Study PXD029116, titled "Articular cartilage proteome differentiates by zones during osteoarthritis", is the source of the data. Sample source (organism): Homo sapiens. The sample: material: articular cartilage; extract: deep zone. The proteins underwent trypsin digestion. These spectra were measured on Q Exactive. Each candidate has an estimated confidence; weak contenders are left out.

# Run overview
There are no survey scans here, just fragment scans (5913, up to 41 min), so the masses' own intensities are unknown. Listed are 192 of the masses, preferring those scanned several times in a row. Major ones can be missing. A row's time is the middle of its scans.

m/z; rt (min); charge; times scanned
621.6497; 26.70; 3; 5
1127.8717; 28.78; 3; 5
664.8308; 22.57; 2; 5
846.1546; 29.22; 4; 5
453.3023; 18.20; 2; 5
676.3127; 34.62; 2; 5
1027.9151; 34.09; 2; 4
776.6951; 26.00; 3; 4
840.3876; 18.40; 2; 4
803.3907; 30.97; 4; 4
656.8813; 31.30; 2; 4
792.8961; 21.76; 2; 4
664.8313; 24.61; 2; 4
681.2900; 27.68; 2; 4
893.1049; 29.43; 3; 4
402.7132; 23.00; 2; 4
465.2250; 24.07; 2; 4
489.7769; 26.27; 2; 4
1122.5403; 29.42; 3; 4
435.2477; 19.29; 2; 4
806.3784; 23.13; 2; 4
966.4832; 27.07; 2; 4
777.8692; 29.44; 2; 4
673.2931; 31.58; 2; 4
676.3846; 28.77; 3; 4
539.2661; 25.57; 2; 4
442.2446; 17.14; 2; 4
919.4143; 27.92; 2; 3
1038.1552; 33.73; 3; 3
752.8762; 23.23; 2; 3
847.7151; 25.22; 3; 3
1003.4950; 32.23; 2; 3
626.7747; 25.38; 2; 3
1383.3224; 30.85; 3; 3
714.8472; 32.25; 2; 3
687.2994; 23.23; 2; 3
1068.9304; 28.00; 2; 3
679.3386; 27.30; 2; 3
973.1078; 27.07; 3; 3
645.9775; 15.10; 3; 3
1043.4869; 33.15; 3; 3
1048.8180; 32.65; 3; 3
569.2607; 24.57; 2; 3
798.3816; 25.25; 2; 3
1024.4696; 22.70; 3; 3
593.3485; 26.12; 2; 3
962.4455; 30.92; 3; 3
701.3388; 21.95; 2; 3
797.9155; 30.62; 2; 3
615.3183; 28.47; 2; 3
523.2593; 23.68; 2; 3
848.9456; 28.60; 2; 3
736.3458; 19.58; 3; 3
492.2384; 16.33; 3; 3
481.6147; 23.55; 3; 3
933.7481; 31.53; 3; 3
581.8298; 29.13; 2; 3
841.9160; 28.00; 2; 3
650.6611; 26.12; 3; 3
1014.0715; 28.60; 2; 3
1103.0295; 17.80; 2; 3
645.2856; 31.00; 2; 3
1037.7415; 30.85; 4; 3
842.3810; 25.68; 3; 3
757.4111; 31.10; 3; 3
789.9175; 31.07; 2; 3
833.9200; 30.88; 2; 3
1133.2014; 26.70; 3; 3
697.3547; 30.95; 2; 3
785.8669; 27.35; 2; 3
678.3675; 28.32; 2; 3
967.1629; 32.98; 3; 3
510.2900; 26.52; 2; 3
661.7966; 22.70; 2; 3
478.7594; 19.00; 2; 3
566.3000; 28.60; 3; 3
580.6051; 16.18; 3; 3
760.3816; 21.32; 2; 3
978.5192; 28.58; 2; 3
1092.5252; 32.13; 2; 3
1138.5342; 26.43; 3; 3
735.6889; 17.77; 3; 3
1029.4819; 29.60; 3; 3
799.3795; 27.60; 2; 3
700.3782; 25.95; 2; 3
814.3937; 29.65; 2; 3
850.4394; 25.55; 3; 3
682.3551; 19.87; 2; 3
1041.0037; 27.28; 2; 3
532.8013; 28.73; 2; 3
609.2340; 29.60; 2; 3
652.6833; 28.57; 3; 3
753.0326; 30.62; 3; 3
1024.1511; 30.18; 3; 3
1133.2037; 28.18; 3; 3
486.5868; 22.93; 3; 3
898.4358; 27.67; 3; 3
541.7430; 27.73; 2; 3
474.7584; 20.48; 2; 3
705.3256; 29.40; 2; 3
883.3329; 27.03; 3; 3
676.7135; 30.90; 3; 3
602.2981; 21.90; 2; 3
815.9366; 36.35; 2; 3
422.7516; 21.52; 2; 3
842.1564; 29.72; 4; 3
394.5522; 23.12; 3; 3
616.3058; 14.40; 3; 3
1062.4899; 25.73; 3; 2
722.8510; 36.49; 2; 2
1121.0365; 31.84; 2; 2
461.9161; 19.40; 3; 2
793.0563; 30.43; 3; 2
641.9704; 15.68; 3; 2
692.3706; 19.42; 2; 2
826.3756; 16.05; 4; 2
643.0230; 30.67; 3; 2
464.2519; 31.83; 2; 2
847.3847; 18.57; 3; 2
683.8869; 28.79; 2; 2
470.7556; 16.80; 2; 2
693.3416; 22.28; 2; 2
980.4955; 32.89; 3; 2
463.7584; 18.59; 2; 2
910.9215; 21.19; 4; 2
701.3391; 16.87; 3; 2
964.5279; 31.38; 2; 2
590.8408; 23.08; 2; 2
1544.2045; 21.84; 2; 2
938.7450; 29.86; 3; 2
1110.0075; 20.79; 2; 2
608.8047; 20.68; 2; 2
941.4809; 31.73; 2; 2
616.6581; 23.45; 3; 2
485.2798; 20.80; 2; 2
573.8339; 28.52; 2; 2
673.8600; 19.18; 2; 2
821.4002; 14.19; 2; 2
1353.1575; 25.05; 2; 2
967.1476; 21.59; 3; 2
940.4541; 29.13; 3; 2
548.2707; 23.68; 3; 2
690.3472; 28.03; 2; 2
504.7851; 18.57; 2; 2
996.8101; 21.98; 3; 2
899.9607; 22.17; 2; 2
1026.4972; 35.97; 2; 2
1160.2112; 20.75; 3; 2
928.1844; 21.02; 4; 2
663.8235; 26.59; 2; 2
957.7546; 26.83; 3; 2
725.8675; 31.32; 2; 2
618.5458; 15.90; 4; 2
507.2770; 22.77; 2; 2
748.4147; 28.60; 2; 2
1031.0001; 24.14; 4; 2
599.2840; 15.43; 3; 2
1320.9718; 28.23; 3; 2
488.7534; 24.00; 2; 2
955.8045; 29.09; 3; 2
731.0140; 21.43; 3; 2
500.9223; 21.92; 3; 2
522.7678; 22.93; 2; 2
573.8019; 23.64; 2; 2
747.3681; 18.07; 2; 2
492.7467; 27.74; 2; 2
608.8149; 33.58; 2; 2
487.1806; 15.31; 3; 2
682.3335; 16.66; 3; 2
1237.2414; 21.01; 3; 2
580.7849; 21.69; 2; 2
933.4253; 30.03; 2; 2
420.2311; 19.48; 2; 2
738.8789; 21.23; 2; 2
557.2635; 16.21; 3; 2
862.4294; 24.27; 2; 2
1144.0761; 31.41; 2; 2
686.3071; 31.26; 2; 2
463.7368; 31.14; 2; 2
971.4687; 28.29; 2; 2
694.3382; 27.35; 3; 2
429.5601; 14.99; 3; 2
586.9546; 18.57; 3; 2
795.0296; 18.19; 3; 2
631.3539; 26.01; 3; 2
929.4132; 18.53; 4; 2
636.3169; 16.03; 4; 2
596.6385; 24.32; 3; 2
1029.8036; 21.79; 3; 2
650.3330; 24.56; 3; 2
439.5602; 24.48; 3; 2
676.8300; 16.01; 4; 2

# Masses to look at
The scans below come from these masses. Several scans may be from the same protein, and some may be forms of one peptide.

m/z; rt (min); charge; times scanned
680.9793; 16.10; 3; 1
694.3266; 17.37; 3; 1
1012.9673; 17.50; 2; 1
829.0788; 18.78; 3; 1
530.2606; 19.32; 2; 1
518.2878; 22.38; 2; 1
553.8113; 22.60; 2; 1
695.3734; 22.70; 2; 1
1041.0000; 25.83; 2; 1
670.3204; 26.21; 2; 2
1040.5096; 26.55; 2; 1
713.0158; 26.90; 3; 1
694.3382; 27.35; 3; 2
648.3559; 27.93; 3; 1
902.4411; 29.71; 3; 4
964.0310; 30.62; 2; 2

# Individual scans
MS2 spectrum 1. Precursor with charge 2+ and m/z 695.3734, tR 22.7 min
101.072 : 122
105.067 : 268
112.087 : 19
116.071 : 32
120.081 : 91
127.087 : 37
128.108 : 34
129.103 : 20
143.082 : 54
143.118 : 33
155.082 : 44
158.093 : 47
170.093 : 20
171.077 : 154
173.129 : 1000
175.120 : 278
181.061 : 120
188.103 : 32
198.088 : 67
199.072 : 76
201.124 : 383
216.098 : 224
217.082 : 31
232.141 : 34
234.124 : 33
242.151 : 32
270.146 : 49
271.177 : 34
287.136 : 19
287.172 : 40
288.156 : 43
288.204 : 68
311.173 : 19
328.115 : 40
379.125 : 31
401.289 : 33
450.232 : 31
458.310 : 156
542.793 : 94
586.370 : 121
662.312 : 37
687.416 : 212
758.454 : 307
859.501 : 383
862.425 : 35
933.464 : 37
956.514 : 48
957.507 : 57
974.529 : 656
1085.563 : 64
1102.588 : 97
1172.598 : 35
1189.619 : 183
Possible peptides: {"SLSQN(+0.98)TATQGLLR": 0.99}
Assignments:
175.120 → y1
288.204 → y2
401.289 → y3
458.310 → y4
586.370 → y5
687.416 → y6
758.454 → y7
859.501 → y8
974.529 → y9
1102.588 → y10
1189.619 → y11
201.124 → b2
288.156 → b3
158.093 → y1-NH3
271.177 → y2-NH3
956.514 → y9-H2O
957.507 → y9-NH3
1085.563 → y10-NH3
542.793 → y10-H2O²⁺
1172.598 → y11-NH3
270.146 → b3-H2O
173.129 → a2
188.103 → internal SQ-CO
198.088 → internal SQ-H2O
199.072 → internal N(+0.98)T-H2O
216.098 → internal SQ
217.082 → internal N(+0.98)T
287.136 → internal TQG
101.072 → Imm-Q
112.087 → Imm-R-NH3

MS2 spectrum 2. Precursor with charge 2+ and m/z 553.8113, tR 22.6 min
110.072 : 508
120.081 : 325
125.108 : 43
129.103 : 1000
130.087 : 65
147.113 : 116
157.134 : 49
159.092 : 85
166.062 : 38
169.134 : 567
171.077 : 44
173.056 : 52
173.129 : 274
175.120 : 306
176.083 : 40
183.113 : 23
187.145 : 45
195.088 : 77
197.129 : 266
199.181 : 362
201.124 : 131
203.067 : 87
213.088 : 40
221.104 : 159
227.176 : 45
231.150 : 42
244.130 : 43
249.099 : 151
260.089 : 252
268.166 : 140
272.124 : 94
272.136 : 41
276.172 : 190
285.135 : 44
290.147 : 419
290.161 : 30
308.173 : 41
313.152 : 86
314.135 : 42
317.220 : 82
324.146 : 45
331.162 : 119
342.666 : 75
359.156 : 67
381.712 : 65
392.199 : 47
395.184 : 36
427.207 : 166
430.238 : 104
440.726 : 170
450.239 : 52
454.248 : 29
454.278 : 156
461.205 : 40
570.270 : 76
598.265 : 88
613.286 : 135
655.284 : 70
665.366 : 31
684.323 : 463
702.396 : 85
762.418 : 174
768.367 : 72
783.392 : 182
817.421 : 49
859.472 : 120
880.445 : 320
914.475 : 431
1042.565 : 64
Possible peptides: {"ILPVAWHN(+0.98)R": 0.99}
Assignments:
175.120 → y1
290.147 → y2
427.207 → y3
613.286 → y4
684.323 → y5
342.666 → y5²⁺
783.392 → y6
392.199 → y6²⁺
880.445 → y7
440.726 → y7²⁺
227.176 → b2
272.136 → y2-H2O
199.181 → a2
268.166 → internal PVA
395.184 → internal AWH
454.248 → internal PVAW
110.072 → Imm-H
159.092 → Imm-W

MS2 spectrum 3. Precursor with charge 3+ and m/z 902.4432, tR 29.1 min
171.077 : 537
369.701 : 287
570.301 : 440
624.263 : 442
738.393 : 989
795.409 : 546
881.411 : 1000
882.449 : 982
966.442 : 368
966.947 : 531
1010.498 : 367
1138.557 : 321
Possible peptides: {"GFTGLQGLP(+15.99)GPP(+15.99)GPSGDQGASGPAGPSGPR": 0.35}
Assignments:
570.301 → y6
738.393 → y8
369.701 → y8²⁺
795.409 → y9
882.449 → y10
1010.498 → y12
1138.557 → y13
881.411 → y20²⁺
966.442 → y22²⁺
171.077 → internal P(+15.99)G
966.947 → y22²⁺+i

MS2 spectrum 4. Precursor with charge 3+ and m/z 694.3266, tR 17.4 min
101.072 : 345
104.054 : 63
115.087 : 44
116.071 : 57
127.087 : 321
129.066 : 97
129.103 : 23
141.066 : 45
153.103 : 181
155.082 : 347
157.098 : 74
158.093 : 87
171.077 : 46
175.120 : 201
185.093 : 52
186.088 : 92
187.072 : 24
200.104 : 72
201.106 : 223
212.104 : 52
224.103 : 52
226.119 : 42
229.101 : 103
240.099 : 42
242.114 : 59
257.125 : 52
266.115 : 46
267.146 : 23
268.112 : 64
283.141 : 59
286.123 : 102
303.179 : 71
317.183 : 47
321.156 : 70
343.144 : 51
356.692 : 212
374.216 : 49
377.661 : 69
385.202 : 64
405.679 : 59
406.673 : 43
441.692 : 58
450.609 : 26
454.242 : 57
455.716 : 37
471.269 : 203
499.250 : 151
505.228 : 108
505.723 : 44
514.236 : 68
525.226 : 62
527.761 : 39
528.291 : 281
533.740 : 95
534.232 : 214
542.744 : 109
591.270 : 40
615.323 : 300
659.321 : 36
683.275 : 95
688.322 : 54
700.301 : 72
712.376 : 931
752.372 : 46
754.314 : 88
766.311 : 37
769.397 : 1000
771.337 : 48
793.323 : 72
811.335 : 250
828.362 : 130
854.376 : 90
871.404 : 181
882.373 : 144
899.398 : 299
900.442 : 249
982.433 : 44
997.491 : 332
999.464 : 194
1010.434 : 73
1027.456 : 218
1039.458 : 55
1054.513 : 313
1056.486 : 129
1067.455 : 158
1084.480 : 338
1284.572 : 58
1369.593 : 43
Possible peptides: {"(+57.02)-QGDRGEAGAQGPMGPSGPAGAR": 0.45, "QGD(+57.02)RGEAGAQGPMGPSGPAGAR": 0.15, "QGDRGE(+57.02)AGAQGPMGPSGPAGAR": 0.15}
Assignments under the best match:
175.120 → y1
303.179 → y3
374.216 → y4
471.269 → y5
528.291 → y6
615.323 → y7
712.376 → y8
356.692 → y8²⁺
769.397 → y9
385.202 → y9²⁺
900.442 → y10
997.491 → y11
499.250 → y11²⁺
1054.513 → y12
527.761 → y12²⁺
186.088 → b1
514.236 → b4
700.301 → b6
771.337 → b7
828.362 → b8
899.398 → b9
1027.456 → b10
1084.480 → b11
542.744 → b11²⁺
591.270 → b12²⁺
1369.593 → b14
854.376 → b18²⁺
454.242 → y5-NH3
752.372 → y9-NH3
683.275 → b6-NH3
754.314 → b7-NH3
377.661 → b7-NH3²⁺
811.335 → b8-NH3
405.679 → b8-H2O²⁺
882.373 → b9-NH3
441.692 → b9-NH3²⁺
1010.434 → b10-NH3
505.228 → b10-H2O²⁺
505.723 → b10-NH3²⁺
1067.455 → b11-NH3
533.740 → b11-H2O²⁺
534.232 → b11-NH3²⁺
158.093 → a1
871.404 → a9
999.464 → a10
1056.486 → a11
688.322 → parent-H2O³⁺
127.087 → internal GP-CO
129.066 → internal AG
155.082 → internal GP
157.098 → internal PS-CO
185.093 → internal PS
187.072 → internal GE
200.104 → internal AQ
201.106 → internal PM-CO
224.103 → internal GPS-H2O
226.119 → internal GPA
229.101 → internal PM
242.114 → internal GPS
257.125 → internal GAQ
283.141 → internal QGP
286.123 → internal GPM
343.144 → internal GPMG
101.072 → Imm-Q
104.054 → Imm-M

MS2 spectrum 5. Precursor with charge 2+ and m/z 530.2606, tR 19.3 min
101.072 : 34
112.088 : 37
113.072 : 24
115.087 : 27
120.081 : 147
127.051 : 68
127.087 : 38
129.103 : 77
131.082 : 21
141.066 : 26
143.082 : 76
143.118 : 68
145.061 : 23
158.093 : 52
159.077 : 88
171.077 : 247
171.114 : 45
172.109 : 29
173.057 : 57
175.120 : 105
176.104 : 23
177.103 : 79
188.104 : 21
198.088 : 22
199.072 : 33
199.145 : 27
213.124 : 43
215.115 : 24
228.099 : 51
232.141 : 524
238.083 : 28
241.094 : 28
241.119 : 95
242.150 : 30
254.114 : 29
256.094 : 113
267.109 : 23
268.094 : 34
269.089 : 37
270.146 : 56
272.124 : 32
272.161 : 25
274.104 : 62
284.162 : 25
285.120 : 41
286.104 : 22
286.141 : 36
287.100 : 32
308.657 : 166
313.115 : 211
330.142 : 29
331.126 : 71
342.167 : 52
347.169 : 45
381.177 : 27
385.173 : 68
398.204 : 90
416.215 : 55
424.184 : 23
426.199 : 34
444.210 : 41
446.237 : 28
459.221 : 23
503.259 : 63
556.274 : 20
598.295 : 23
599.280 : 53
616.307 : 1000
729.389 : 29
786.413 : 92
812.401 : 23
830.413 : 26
Possible peptides: {"ASDAVQSEPR": 0.80}
Assignments:
175.120 → y1
616.307 → y5
308.657 → y5²⁺
786.413 → y7
159.077 → b2
274.104 → b3
444.210 → b5
158.093 → y1-NH3
598.295 → y5-H2O
599.280 → y5-NH3
141.066 → b2-H2O
256.094 → b3-H2O
426.199 → b5-H2O
131.082 → a2
416.215 → a5
286.141 → internal DAV
101.072 → Imm-Q
112.088 → Imm-R-NH3

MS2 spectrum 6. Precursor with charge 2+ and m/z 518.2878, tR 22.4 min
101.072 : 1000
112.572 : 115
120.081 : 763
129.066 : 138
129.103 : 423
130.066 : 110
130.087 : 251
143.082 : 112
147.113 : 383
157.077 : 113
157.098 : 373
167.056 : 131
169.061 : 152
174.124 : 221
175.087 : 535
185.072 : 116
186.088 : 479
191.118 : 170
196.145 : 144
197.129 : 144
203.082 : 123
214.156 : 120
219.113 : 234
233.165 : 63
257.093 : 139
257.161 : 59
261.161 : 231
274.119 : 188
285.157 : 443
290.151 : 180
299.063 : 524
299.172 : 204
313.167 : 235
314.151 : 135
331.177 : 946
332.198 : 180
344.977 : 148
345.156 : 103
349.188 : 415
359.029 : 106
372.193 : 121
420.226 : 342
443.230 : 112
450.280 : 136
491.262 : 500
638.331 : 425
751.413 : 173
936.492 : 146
Possible peptides: {"VGQIFAAW(+15.99)K": 0.90}
Assignments:
147.113 → y1
349.188 → y2
420.226 → y3
491.262 → y4
638.331 → y5
751.413 → y6
936.492 → y8
157.098 → b2
285.157 → b3
130.087 → y1-NH3
331.177 → y2-H2O
129.103 → a2
257.161 → a3
290.151 → internal FAA
299.172 → internal GQI
332.198 → internal IFA
345.156 → internal AAW(+15.99)
101.072 → Imm-Q
120.081 → Imm-F

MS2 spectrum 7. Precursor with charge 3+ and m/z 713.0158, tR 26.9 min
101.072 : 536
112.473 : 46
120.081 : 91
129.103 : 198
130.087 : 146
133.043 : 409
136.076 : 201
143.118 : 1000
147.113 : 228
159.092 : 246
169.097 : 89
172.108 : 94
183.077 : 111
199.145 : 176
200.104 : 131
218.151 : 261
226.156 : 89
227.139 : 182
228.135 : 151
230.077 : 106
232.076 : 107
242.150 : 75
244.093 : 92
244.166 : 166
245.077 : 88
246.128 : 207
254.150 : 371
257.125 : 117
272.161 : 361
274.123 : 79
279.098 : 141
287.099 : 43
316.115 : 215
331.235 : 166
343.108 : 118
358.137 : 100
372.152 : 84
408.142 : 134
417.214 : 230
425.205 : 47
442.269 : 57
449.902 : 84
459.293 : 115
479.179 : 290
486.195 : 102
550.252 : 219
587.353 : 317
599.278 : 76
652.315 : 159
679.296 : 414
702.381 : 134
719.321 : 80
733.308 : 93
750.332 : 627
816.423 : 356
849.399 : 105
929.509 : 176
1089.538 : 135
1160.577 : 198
Possible peptides: {"(+57.02)-LTYDEAVQAC(+57.02)LNDGAQIAK": 0.75}
Assignments:
147.113 → y1
218.151 → y2
331.235 → y3
459.293 → y4
587.353 → y6
702.381 → y7
816.423 → y8
929.509 → y9
1089.538 → y10
1160.577 → y11
272.161 → b2
550.252 → b4
679.296 → b5
750.332 → b6
849.399 → b7
129.103 → y1-H2O
130.087 → y1-NH3
442.269 → y4-NH3
254.150 → b2-H2O
417.214 → b3-H2O
143.118 → a1
244.166 → a2
172.108 → internal QA-CO
200.104 → internal QA
228.135 → internal VQ
230.077 → internal ND
232.076 → internal AC(+57.02)
242.150 → internal QI
244.093 → internal DGA
245.077 → internal DE
246.128 → internal C(+57.02)L-CO
257.125 → internal GAQ
274.123 → internal C(+57.02)L
279.098 → internal YD
287.099 → internal NDG
316.115 → internal DEA
358.137 → internal NDGA
372.152 → internal DGAQ
408.142 → internal YDE
479.179 → internal YDEA
101.072 → Imm-Q
133.043 → Imm-C(cam)
136.076 → Imm-Y

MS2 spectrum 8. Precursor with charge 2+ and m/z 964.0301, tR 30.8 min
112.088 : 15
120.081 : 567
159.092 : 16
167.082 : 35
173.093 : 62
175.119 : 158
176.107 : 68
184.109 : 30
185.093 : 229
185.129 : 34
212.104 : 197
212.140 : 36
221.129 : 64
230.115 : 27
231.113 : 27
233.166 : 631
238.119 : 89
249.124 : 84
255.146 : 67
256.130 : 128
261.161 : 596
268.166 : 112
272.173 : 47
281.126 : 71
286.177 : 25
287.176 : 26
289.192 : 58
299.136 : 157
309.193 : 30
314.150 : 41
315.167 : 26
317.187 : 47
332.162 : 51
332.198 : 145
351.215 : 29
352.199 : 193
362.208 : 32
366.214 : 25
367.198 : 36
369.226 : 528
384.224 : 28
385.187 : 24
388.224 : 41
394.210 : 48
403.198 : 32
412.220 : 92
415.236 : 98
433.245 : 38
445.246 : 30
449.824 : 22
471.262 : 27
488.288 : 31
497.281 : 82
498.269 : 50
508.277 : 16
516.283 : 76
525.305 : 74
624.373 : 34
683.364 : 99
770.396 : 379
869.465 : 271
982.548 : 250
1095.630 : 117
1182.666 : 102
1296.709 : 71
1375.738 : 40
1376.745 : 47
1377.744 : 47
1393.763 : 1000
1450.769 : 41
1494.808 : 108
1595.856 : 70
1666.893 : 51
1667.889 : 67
Possible peptides: {"FLATTPNSLLVSWQPPR": 0.99}
Assignments:
175.119 → y1
272.173 → y2
369.226 → y3
497.281 → y4
683.364 → y5
770.396 → y6
869.465 → y7
982.548 → y8
1095.630 → y9
1182.666 → y10
1296.709 → y11
1393.763 → y12
1494.808 → y13
1595.856 → y14
1666.893 → y15
261.161 → b2
332.198 → b3
433.245 → b4
255.146 → y2-NH3
351.215 → y3-H2O
352.199 → y3-NH3
1376.745 → y12-NH3
415.236 → b4-H2O
516.283 → b5-H2O
233.166 → a2
173.093 → internal AT
184.109 → internal PN-CO
185.129 → internal LA
212.104 → internal PN
268.166 → internal LAT-H2O
281.126 → internal PNS-H2O
286.177 → internal LAT
299.136 → internal PNS
315.167 → internal NSL
412.220 → internal PNSL
525.305 → internal PNSLL
624.373 → internal PNSLLV
112.088 → Imm-R-NH3
120.081 → Imm-F
159.092 → Imm-W
1377.744 → y12-NH3+i
1667.889 → y15+i

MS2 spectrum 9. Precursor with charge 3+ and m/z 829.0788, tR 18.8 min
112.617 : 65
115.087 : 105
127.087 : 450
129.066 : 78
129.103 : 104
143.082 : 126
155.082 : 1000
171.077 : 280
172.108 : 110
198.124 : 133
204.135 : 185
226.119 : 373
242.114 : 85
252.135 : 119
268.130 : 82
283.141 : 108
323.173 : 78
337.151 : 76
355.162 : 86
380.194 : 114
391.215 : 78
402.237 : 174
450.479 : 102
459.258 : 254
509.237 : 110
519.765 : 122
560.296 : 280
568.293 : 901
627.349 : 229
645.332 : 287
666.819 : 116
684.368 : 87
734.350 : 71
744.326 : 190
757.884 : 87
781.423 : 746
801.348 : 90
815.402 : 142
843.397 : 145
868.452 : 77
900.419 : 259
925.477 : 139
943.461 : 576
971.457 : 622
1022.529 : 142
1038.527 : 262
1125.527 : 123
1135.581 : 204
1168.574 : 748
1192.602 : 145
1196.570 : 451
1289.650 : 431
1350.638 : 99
Possible peptides: {"GDRGETGAVGAPGAPGPP(+15.99)GSPGPAGPTGK": 0.90}
Assignments:
204.135 → y2
402.237 → y4
459.258 → y5
627.349 → y7
684.368 → y8
781.423 → y9
391.215 → y9²⁺
868.452 → y10
925.477 → y11
1038.527 → y12
519.765 → y12²⁺
1135.581 → y13
568.293 → y13²⁺
1192.602 → y14
1289.650 → y15
645.332 → y15²⁺
757.884 → y18²⁺
337.151 → b7²⁺
744.326 → b8
843.397 → b9
900.419 → b10
971.457 → b11
1125.527 → b13
1196.570 → b14
1350.638 → b16
129.103 → y1-H2O
666.819 → b16-H2O²⁺
815.402 → a9
943.461 → a11
1168.574 → a14
127.087 → internal PG-CO
129.066 → internal GA
143.082 → internal P(+15.99)G-CO
155.082 → internal PG
171.077 → internal P(+15.99)G
226.119 → internal GAP
242.114 → internal GSP
252.135 → internal PGP
268.130 → internal GPP(+15.99)
283.141 → internal GAPG
323.173 → internal PGAP
355.162 → internal PP(+15.99)GS
380.194 → internal PGAPG
509.237 → internal PGPP(+15.99)GS

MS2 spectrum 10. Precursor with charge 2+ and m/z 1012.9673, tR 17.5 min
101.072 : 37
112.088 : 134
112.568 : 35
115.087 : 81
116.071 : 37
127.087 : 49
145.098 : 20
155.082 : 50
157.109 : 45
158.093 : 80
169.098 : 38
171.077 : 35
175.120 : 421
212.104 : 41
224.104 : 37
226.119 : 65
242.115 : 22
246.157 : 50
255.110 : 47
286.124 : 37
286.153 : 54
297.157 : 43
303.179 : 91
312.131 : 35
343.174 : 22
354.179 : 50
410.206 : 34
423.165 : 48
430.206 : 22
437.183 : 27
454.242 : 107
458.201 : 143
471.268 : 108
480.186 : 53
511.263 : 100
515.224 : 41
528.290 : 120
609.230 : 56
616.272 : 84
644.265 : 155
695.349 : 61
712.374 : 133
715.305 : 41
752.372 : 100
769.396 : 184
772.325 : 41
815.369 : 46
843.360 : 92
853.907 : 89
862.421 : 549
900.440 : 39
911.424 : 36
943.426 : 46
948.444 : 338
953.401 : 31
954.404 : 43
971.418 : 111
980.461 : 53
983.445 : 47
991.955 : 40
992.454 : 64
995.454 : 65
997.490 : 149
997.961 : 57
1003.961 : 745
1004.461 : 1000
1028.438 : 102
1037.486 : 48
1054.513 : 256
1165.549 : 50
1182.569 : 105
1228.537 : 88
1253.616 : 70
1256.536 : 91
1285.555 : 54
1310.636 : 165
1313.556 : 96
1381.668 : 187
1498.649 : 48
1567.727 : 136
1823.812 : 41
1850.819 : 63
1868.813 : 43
Possible peptides: {"Q(+0.98)GDRGEAGAQGPMGPSGPAGAR": 0.99}
Assignments:
175.120 → y1
246.157 → y2
303.179 → y3
471.268 → y5
528.290 → y6
712.374 → y8
769.396 → y9
900.440 → y10
997.490 → y11
1054.513 → y12
1182.569 → y13
1253.616 → y14
1310.636 → y15
1381.668 → y16
1567.727 → y18
862.421 → y19²⁺
948.444 → y21²⁺
458.201 → b4
515.224 → b5
644.265 → b6
715.305 → b7
772.325 → b8
843.360 → b9
971.418 → b10
1028.438 → b11
1256.536 → b13
1313.556 → b14
1850.819 → b21
157.109 → y1-H2O
158.093 → y1-NH3
286.153 → y3-NH3
454.242 → y5-NH3
511.263 → y6-NH3
695.349 → y8-NH3
752.372 → y9-NH3
980.461 → y11-NH3
1037.486 → y12-NH3
1165.549 → y13-NH3
853.907 → y19-NH3²⁺
911.424 → y20-NH3²⁺
953.401 → b10-H2O
954.404 → b10-NH3
430.206 → a4
616.272 → a6
815.369 → a9
943.426 → a10
1228.537 → a13
1285.555 → a14
1003.961 → parent-H2O²⁺
1004.461 → parent-NH3²⁺
127.087 → internal GP-CO
155.082 → internal GP
169.098 → internal PA
224.104 → internal GPS-H2O
226.119 → internal GPA
242.115 → internal GPS
286.124 → internal GPM
297.157 → internal PAGA
343.174 → internal RGE
354.179 → internal AQGP
410.206 → internal PSGPA
101.072 → Imm-Q
112.088 → Imm-R-NH3

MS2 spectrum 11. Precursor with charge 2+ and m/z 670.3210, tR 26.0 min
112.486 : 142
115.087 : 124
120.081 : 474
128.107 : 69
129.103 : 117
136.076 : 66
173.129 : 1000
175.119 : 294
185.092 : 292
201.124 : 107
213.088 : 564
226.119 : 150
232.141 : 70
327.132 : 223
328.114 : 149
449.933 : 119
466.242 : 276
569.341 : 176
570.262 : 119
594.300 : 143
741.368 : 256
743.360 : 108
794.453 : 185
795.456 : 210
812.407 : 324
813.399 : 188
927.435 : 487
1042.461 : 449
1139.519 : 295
Possible peptides: {"SIPDN(+0.98)AFQSFGR": 0.98}
Assignments:
175.119 → y1
232.141 → y2
466.242 → y4
594.300 → y5
741.368 → y6
812.407 → y7
927.435 → y8
1042.461 → y9
1139.519 → y10
570.262 → y10²⁺
201.124 → b2
173.129 → a2
185.092 → internal PD-CO
213.088 → internal PD
328.114 → internal PDN(+0.98)
120.081 → Imm-F

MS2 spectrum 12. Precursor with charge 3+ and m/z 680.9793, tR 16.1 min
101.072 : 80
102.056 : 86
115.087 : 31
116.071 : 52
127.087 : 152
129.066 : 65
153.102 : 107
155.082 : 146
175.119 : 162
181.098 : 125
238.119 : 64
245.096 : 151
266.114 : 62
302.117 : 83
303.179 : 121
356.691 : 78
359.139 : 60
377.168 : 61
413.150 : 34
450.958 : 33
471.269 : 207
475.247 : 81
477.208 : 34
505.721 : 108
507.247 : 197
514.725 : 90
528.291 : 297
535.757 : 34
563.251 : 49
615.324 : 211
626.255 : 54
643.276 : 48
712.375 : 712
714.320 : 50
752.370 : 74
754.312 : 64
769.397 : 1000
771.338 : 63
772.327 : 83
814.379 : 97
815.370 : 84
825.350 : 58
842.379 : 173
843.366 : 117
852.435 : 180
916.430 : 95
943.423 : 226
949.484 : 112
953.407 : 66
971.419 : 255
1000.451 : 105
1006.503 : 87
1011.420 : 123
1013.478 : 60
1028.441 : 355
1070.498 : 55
Against scan 10, the neutral mass is about 16.00 Da heavier. Shared peaks include that scan's b10, b11, y1, y3, y5, y6, y8 and y9. Shifted by that mass: scan 10's y10 to 916.430, y11 to 1013.478, y12 to 1070.498.
Possible peptides: {"QGDRGEAGAQ(+0.98)GPM(+15.99)GPSGPAGAR": 0.95}
Assignments:
175.119 → y1
303.179 → y3
471.269 → y5
528.291 → y6
615.324 → y7
712.375 → y8
356.691 → y8²⁺
769.397 → y9
916.430 → y10
1013.478 → y11
507.247 → y11²⁺
1070.498 → y12
535.757 → y12²⁺
643.276 → b6
714.320 → b7
771.338 → b8
842.379 → b9
971.419 → b10
1028.441 → b11
514.725 → b11²⁺
563.251 → b12²⁺
752.370 → y9-NH3
852.435 → y10-CH4SO
949.484 → y11-CH4SO
475.247 → y11-CH4SO²⁺
1006.503 → y12-CH4SO
626.255 → b6-NH3
754.312 → b8-NH3
377.168 → b8-H2O²⁺
825.350 → b9-NH3
953.407 → b10-H2O
477.208 → b10-H2O²⁺
1011.420 → b11-NH3
505.721 → b11-H2O²⁺
101.072 → a1
814.379 → a9
943.423 → a10
1000.451 → a11
127.087 → internal GP-CO
129.066 → internal AG
155.082 → internal GP
245.096 → internal PM(+15.99)
302.117 → internal GPM(+15.99)
359.139 → internal GPM(+15.99)G
102.056 → Imm-E

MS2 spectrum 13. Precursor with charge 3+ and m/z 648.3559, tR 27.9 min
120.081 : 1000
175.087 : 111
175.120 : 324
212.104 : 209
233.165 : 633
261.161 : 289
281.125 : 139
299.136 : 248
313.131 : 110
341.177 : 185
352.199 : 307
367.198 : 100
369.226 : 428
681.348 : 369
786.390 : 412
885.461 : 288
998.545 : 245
Possible peptides: {"FLATTPNSLLVSW(+15.99)QPPR": 0.40}
Assignments:
175.120 → y1
369.226 → y3
786.390 → y6
885.461 → y7
998.545 → y8
261.161 → b2
352.199 → y3-NH3
233.165 → a2
212.104 → internal PN
281.125 → internal PNS-H2O
299.136 → internal PNS
120.081 → Imm-F

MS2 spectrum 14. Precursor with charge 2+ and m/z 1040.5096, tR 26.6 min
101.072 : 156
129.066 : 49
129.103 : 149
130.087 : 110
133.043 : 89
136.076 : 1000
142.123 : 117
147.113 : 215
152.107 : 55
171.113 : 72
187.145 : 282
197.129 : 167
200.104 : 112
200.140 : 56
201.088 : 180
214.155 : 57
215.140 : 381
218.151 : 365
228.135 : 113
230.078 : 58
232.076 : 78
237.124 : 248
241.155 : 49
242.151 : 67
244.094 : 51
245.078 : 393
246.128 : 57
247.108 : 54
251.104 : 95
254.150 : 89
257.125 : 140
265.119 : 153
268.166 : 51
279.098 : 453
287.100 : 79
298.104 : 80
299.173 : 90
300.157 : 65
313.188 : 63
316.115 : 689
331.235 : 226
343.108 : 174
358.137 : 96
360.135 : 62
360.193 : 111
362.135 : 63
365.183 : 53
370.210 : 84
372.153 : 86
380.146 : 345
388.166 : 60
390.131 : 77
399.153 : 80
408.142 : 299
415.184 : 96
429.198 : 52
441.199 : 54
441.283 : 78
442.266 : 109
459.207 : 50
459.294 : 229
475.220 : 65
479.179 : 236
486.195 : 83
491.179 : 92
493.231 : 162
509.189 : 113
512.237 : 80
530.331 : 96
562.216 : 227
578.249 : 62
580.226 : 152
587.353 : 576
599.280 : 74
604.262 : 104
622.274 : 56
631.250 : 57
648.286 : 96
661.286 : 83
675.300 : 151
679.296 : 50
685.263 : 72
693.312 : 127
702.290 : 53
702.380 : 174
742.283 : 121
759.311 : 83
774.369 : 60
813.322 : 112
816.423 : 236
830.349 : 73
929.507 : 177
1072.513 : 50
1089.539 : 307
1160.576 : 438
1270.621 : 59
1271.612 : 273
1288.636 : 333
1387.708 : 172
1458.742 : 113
Possible peptides: {"LTYDEAVQAC(+57.02)LNDGAQIAK": 0.99}
Assignments:
147.113 → y1
218.151 → y2
331.235 → y3
459.294 → y4
530.331 → y5
587.353 → y6
702.380 → y7
816.423 → y8
929.507 → y9
1089.539 → y10
1160.576 → y11
1288.636 → y12
1387.708 → y13
1458.742 → y14
215.140 → b2
493.231 → b4
622.274 → b5
693.312 → b6
129.103 → y1-H2O
130.087 → y1-NH3
200.140 → y2-H2O
441.283 → y4-H2O
442.266 → y4-NH3
1072.513 → y10-NH3
1270.621 → y12-H2O
1271.612 → y12-NH3
197.129 → b2-H2O
360.193 → b3-H2O
475.220 → b4-H2O
604.262 → b5-H2O
675.300 → b6-H2O
774.369 → b7-H2O
187.145 → a2
129.066 → internal GA
171.113 → internal AV
200.104 → internal QA
201.088 → internal EA
214.155 → internal QI-CO
228.135 → internal VQ
230.078 → internal ND
232.076 → internal AC(+57.02)
237.124 → internal TY-CO
242.151 → internal QI
244.094 → internal DGA
245.078 → internal DE
247.108 → internal TY-H2O
251.104 → internal YD-CO
257.125 → internal GAQ
265.119 → internal TY
279.098 → internal YD
287.100 → internal NDG
298.104 → internal DEA-H2O
299.173 → internal AVQ
300.157 → internal EAV
313.188 → internal AQI
316.115 → internal DEA
358.137 → internal NDGA
360.135 → internal QAC(+57.02)
362.135 → internal TYD-H2O
370.210 → internal AVQA
372.153 → internal DGAQ
380.146 → internal TYD
388.166 → internal C(+57.02)LN
390.131 → internal YDE-H2O
408.142 → internal YDE
415.184 → internal DEAV
459.207 → internal VQAC(+57.02)
479.179 → internal YDEA
509.189 → internal TYDE
101.072 → Imm-Q
133.043 → Imm-C(cam)
136.076 → Imm-Y

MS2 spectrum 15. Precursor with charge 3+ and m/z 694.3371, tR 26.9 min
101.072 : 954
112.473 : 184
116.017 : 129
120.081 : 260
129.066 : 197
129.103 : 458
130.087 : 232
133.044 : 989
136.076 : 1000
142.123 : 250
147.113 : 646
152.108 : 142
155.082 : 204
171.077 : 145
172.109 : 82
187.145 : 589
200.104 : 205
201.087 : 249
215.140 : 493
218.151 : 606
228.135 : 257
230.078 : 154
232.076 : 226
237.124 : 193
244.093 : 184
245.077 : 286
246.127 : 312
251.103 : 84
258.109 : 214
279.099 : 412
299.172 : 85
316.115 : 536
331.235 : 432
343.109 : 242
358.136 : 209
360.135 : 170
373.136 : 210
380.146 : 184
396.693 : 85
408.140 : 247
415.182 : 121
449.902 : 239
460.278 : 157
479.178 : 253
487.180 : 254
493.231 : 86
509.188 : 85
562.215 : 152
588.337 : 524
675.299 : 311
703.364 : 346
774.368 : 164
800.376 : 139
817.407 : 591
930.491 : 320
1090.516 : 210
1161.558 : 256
Relative to scan 14, the neutral mass is about 0.98 Da heavier. Shared peaks include that scan's b2, b4, y1, y2 and y3. Shifted by that mass: scan 14's y4 to 460.278, y6 to 588.337, y7 to 703.364, y8 to 817.407, y9 to 930.491.
Possible peptides: {"LTYDEAVQAC(+57.02)LNDGAQ(+0.98)IAK": 0.99}
Assignments:
147.113 → y1
218.151 → y2
331.235 → y3
460.278 → y4
588.337 → y6
703.364 → y7
817.407 → y8
930.491 → y9
1090.516 → y10
1161.558 → y11
215.140 → b2
493.231 → b4
129.103 → y1-H2O
130.087 → y1-NH3
800.376 → y8-NH3
675.299 → b6-H2O
774.368 → b7-H2O
187.145 → a2
129.066 → internal GA
172.109 → internal QA-CO
200.104 → internal QA
201.087 → internal EA
228.135 → internal VQ
230.078 → internal ND
232.076 → internal AC(+57.02)
244.093 → internal DGA
245.077 → internal DE
251.103 → internal YD-CO
258.109 → internal GAQ(+0.98)
279.099 → internal YD
299.172 → internal AVQ
316.115 → internal DEA
358.136 → internal NDGA
360.135 → internal QAC(+57.02)
373.136 → internal DGAQ(+0.98)
380.146 → internal TYD
408.140 → internal YDE
415.182 → internal DEAV
479.178 → internal YDEA
509.188 → internal TYDE
101.072 → Imm-Q
133.044 → Imm-C(cam)
136.076 → Imm-Y

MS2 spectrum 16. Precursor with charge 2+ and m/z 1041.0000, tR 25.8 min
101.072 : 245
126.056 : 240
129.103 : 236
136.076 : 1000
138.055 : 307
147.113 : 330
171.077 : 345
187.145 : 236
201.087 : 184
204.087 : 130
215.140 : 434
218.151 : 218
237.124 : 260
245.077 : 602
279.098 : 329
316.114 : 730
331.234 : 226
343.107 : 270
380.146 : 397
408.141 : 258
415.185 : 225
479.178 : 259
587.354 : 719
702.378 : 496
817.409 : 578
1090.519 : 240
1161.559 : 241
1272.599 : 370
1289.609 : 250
The same neutral mass as scan 15, in a different charge state. A modification may sit on another residue here, which would move the fragments between the two sites. Shared peaks include that scan's b2, y1, y2, y3, y8, y10 and y11.
Possible peptides: {"LTYDEAVQAC(+57.02)LN(+0.98)DGAQIAK": 0.99}
Assignments:
147.113 → y1
218.151 → y2
331.234 → y3
587.354 → y6
702.378 → y7
817.409 → y8
1090.519 → y10
1161.559 → y11
1289.609 → y12
215.140 → b2
129.103 → y1-H2O
1272.599 → y12-NH3
187.145 → a2
201.087 → internal EA
245.077 → internal DE
279.098 → internal YD
316.114 → internal DEA
380.146 → internal TYD
408.141 → internal YDE
415.185 → internal DEAV
479.178 → internal YDEA
101.072 → Imm-Q
136.076 → Imm-Y

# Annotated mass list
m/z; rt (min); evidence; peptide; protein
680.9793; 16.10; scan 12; QGDRGEAGAQ(+0.98)GPM(+15.99)GPSGPAGAR; COL2A1
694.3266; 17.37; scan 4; (+57.02)-QGDRGEAGAQGPMGPSGPAGAR (only a guess); COL2A1, if the peptide is right
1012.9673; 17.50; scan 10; Q(+0.98)GDRGEAGAQGPMGPSGPAGAR; COL2A1
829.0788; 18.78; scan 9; GDRGETGAVGAPGAPGPP(+15.99)GSPGPAGPTGK; COL2A1
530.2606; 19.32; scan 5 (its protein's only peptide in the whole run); ASDAVQSEPR (uncertain); PKN1, if the peptide is right (rests on one peptide)
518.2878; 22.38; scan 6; VGQIFAAW(+15.99)K; HAPLN1 (or a close relative)
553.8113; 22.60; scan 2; ILPVAWHN(+0.98)R; MFGE8
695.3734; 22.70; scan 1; SLSQN(+0.98)TATQGLLR; GDF10
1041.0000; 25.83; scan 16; LTYDEAVQAC(+57.02)LN(+0.98)DGAQIAK; HAPLN1
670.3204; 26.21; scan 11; SIPDN(+0.98)AFQSFGR; CHAD
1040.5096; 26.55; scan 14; LTYDEAVQAC(+57.02)LNDGAQIAK; HAPLN1
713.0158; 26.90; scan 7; (+57.02)-LTYDEAVQAC(+57.02)LNDGAQIAK (uncertain); HAPLN1, if the peptide is right
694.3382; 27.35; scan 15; LTYDEAVQAC(+57.02)LNDGAQ(+0.98)IAK; HAPLN1
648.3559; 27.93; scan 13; FLATTPNSLLVSW(+15.99)QPPR (only a guess); FN1, if the peptide is right
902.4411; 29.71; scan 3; GFTGLQGLP(+15.99)GPP(+15.99)GPSGDQGASGPAGPSGPR (only a guess); COL2A1, if the peptide is right
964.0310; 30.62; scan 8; FLATTPNSLLVSWQPPR; FN1

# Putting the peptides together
- Scans 6, 14, 15 and 16: 2 peptides of Hyaluronan and proteoglycan link protein 1 (HAPLN1, P10915). These scans cover residues 270-297 of its 354 residues. 1 of the peptides could also come from a close relative. Scan 7 may belong here too.
- Scans 9, 10 and 12: 2 peptides of Collagen alpha-1(II) chain (COL2A1, P02458). These scans cover residues 1056-1106 of its 1487 residues. Scans 3 and 4 may belong here too.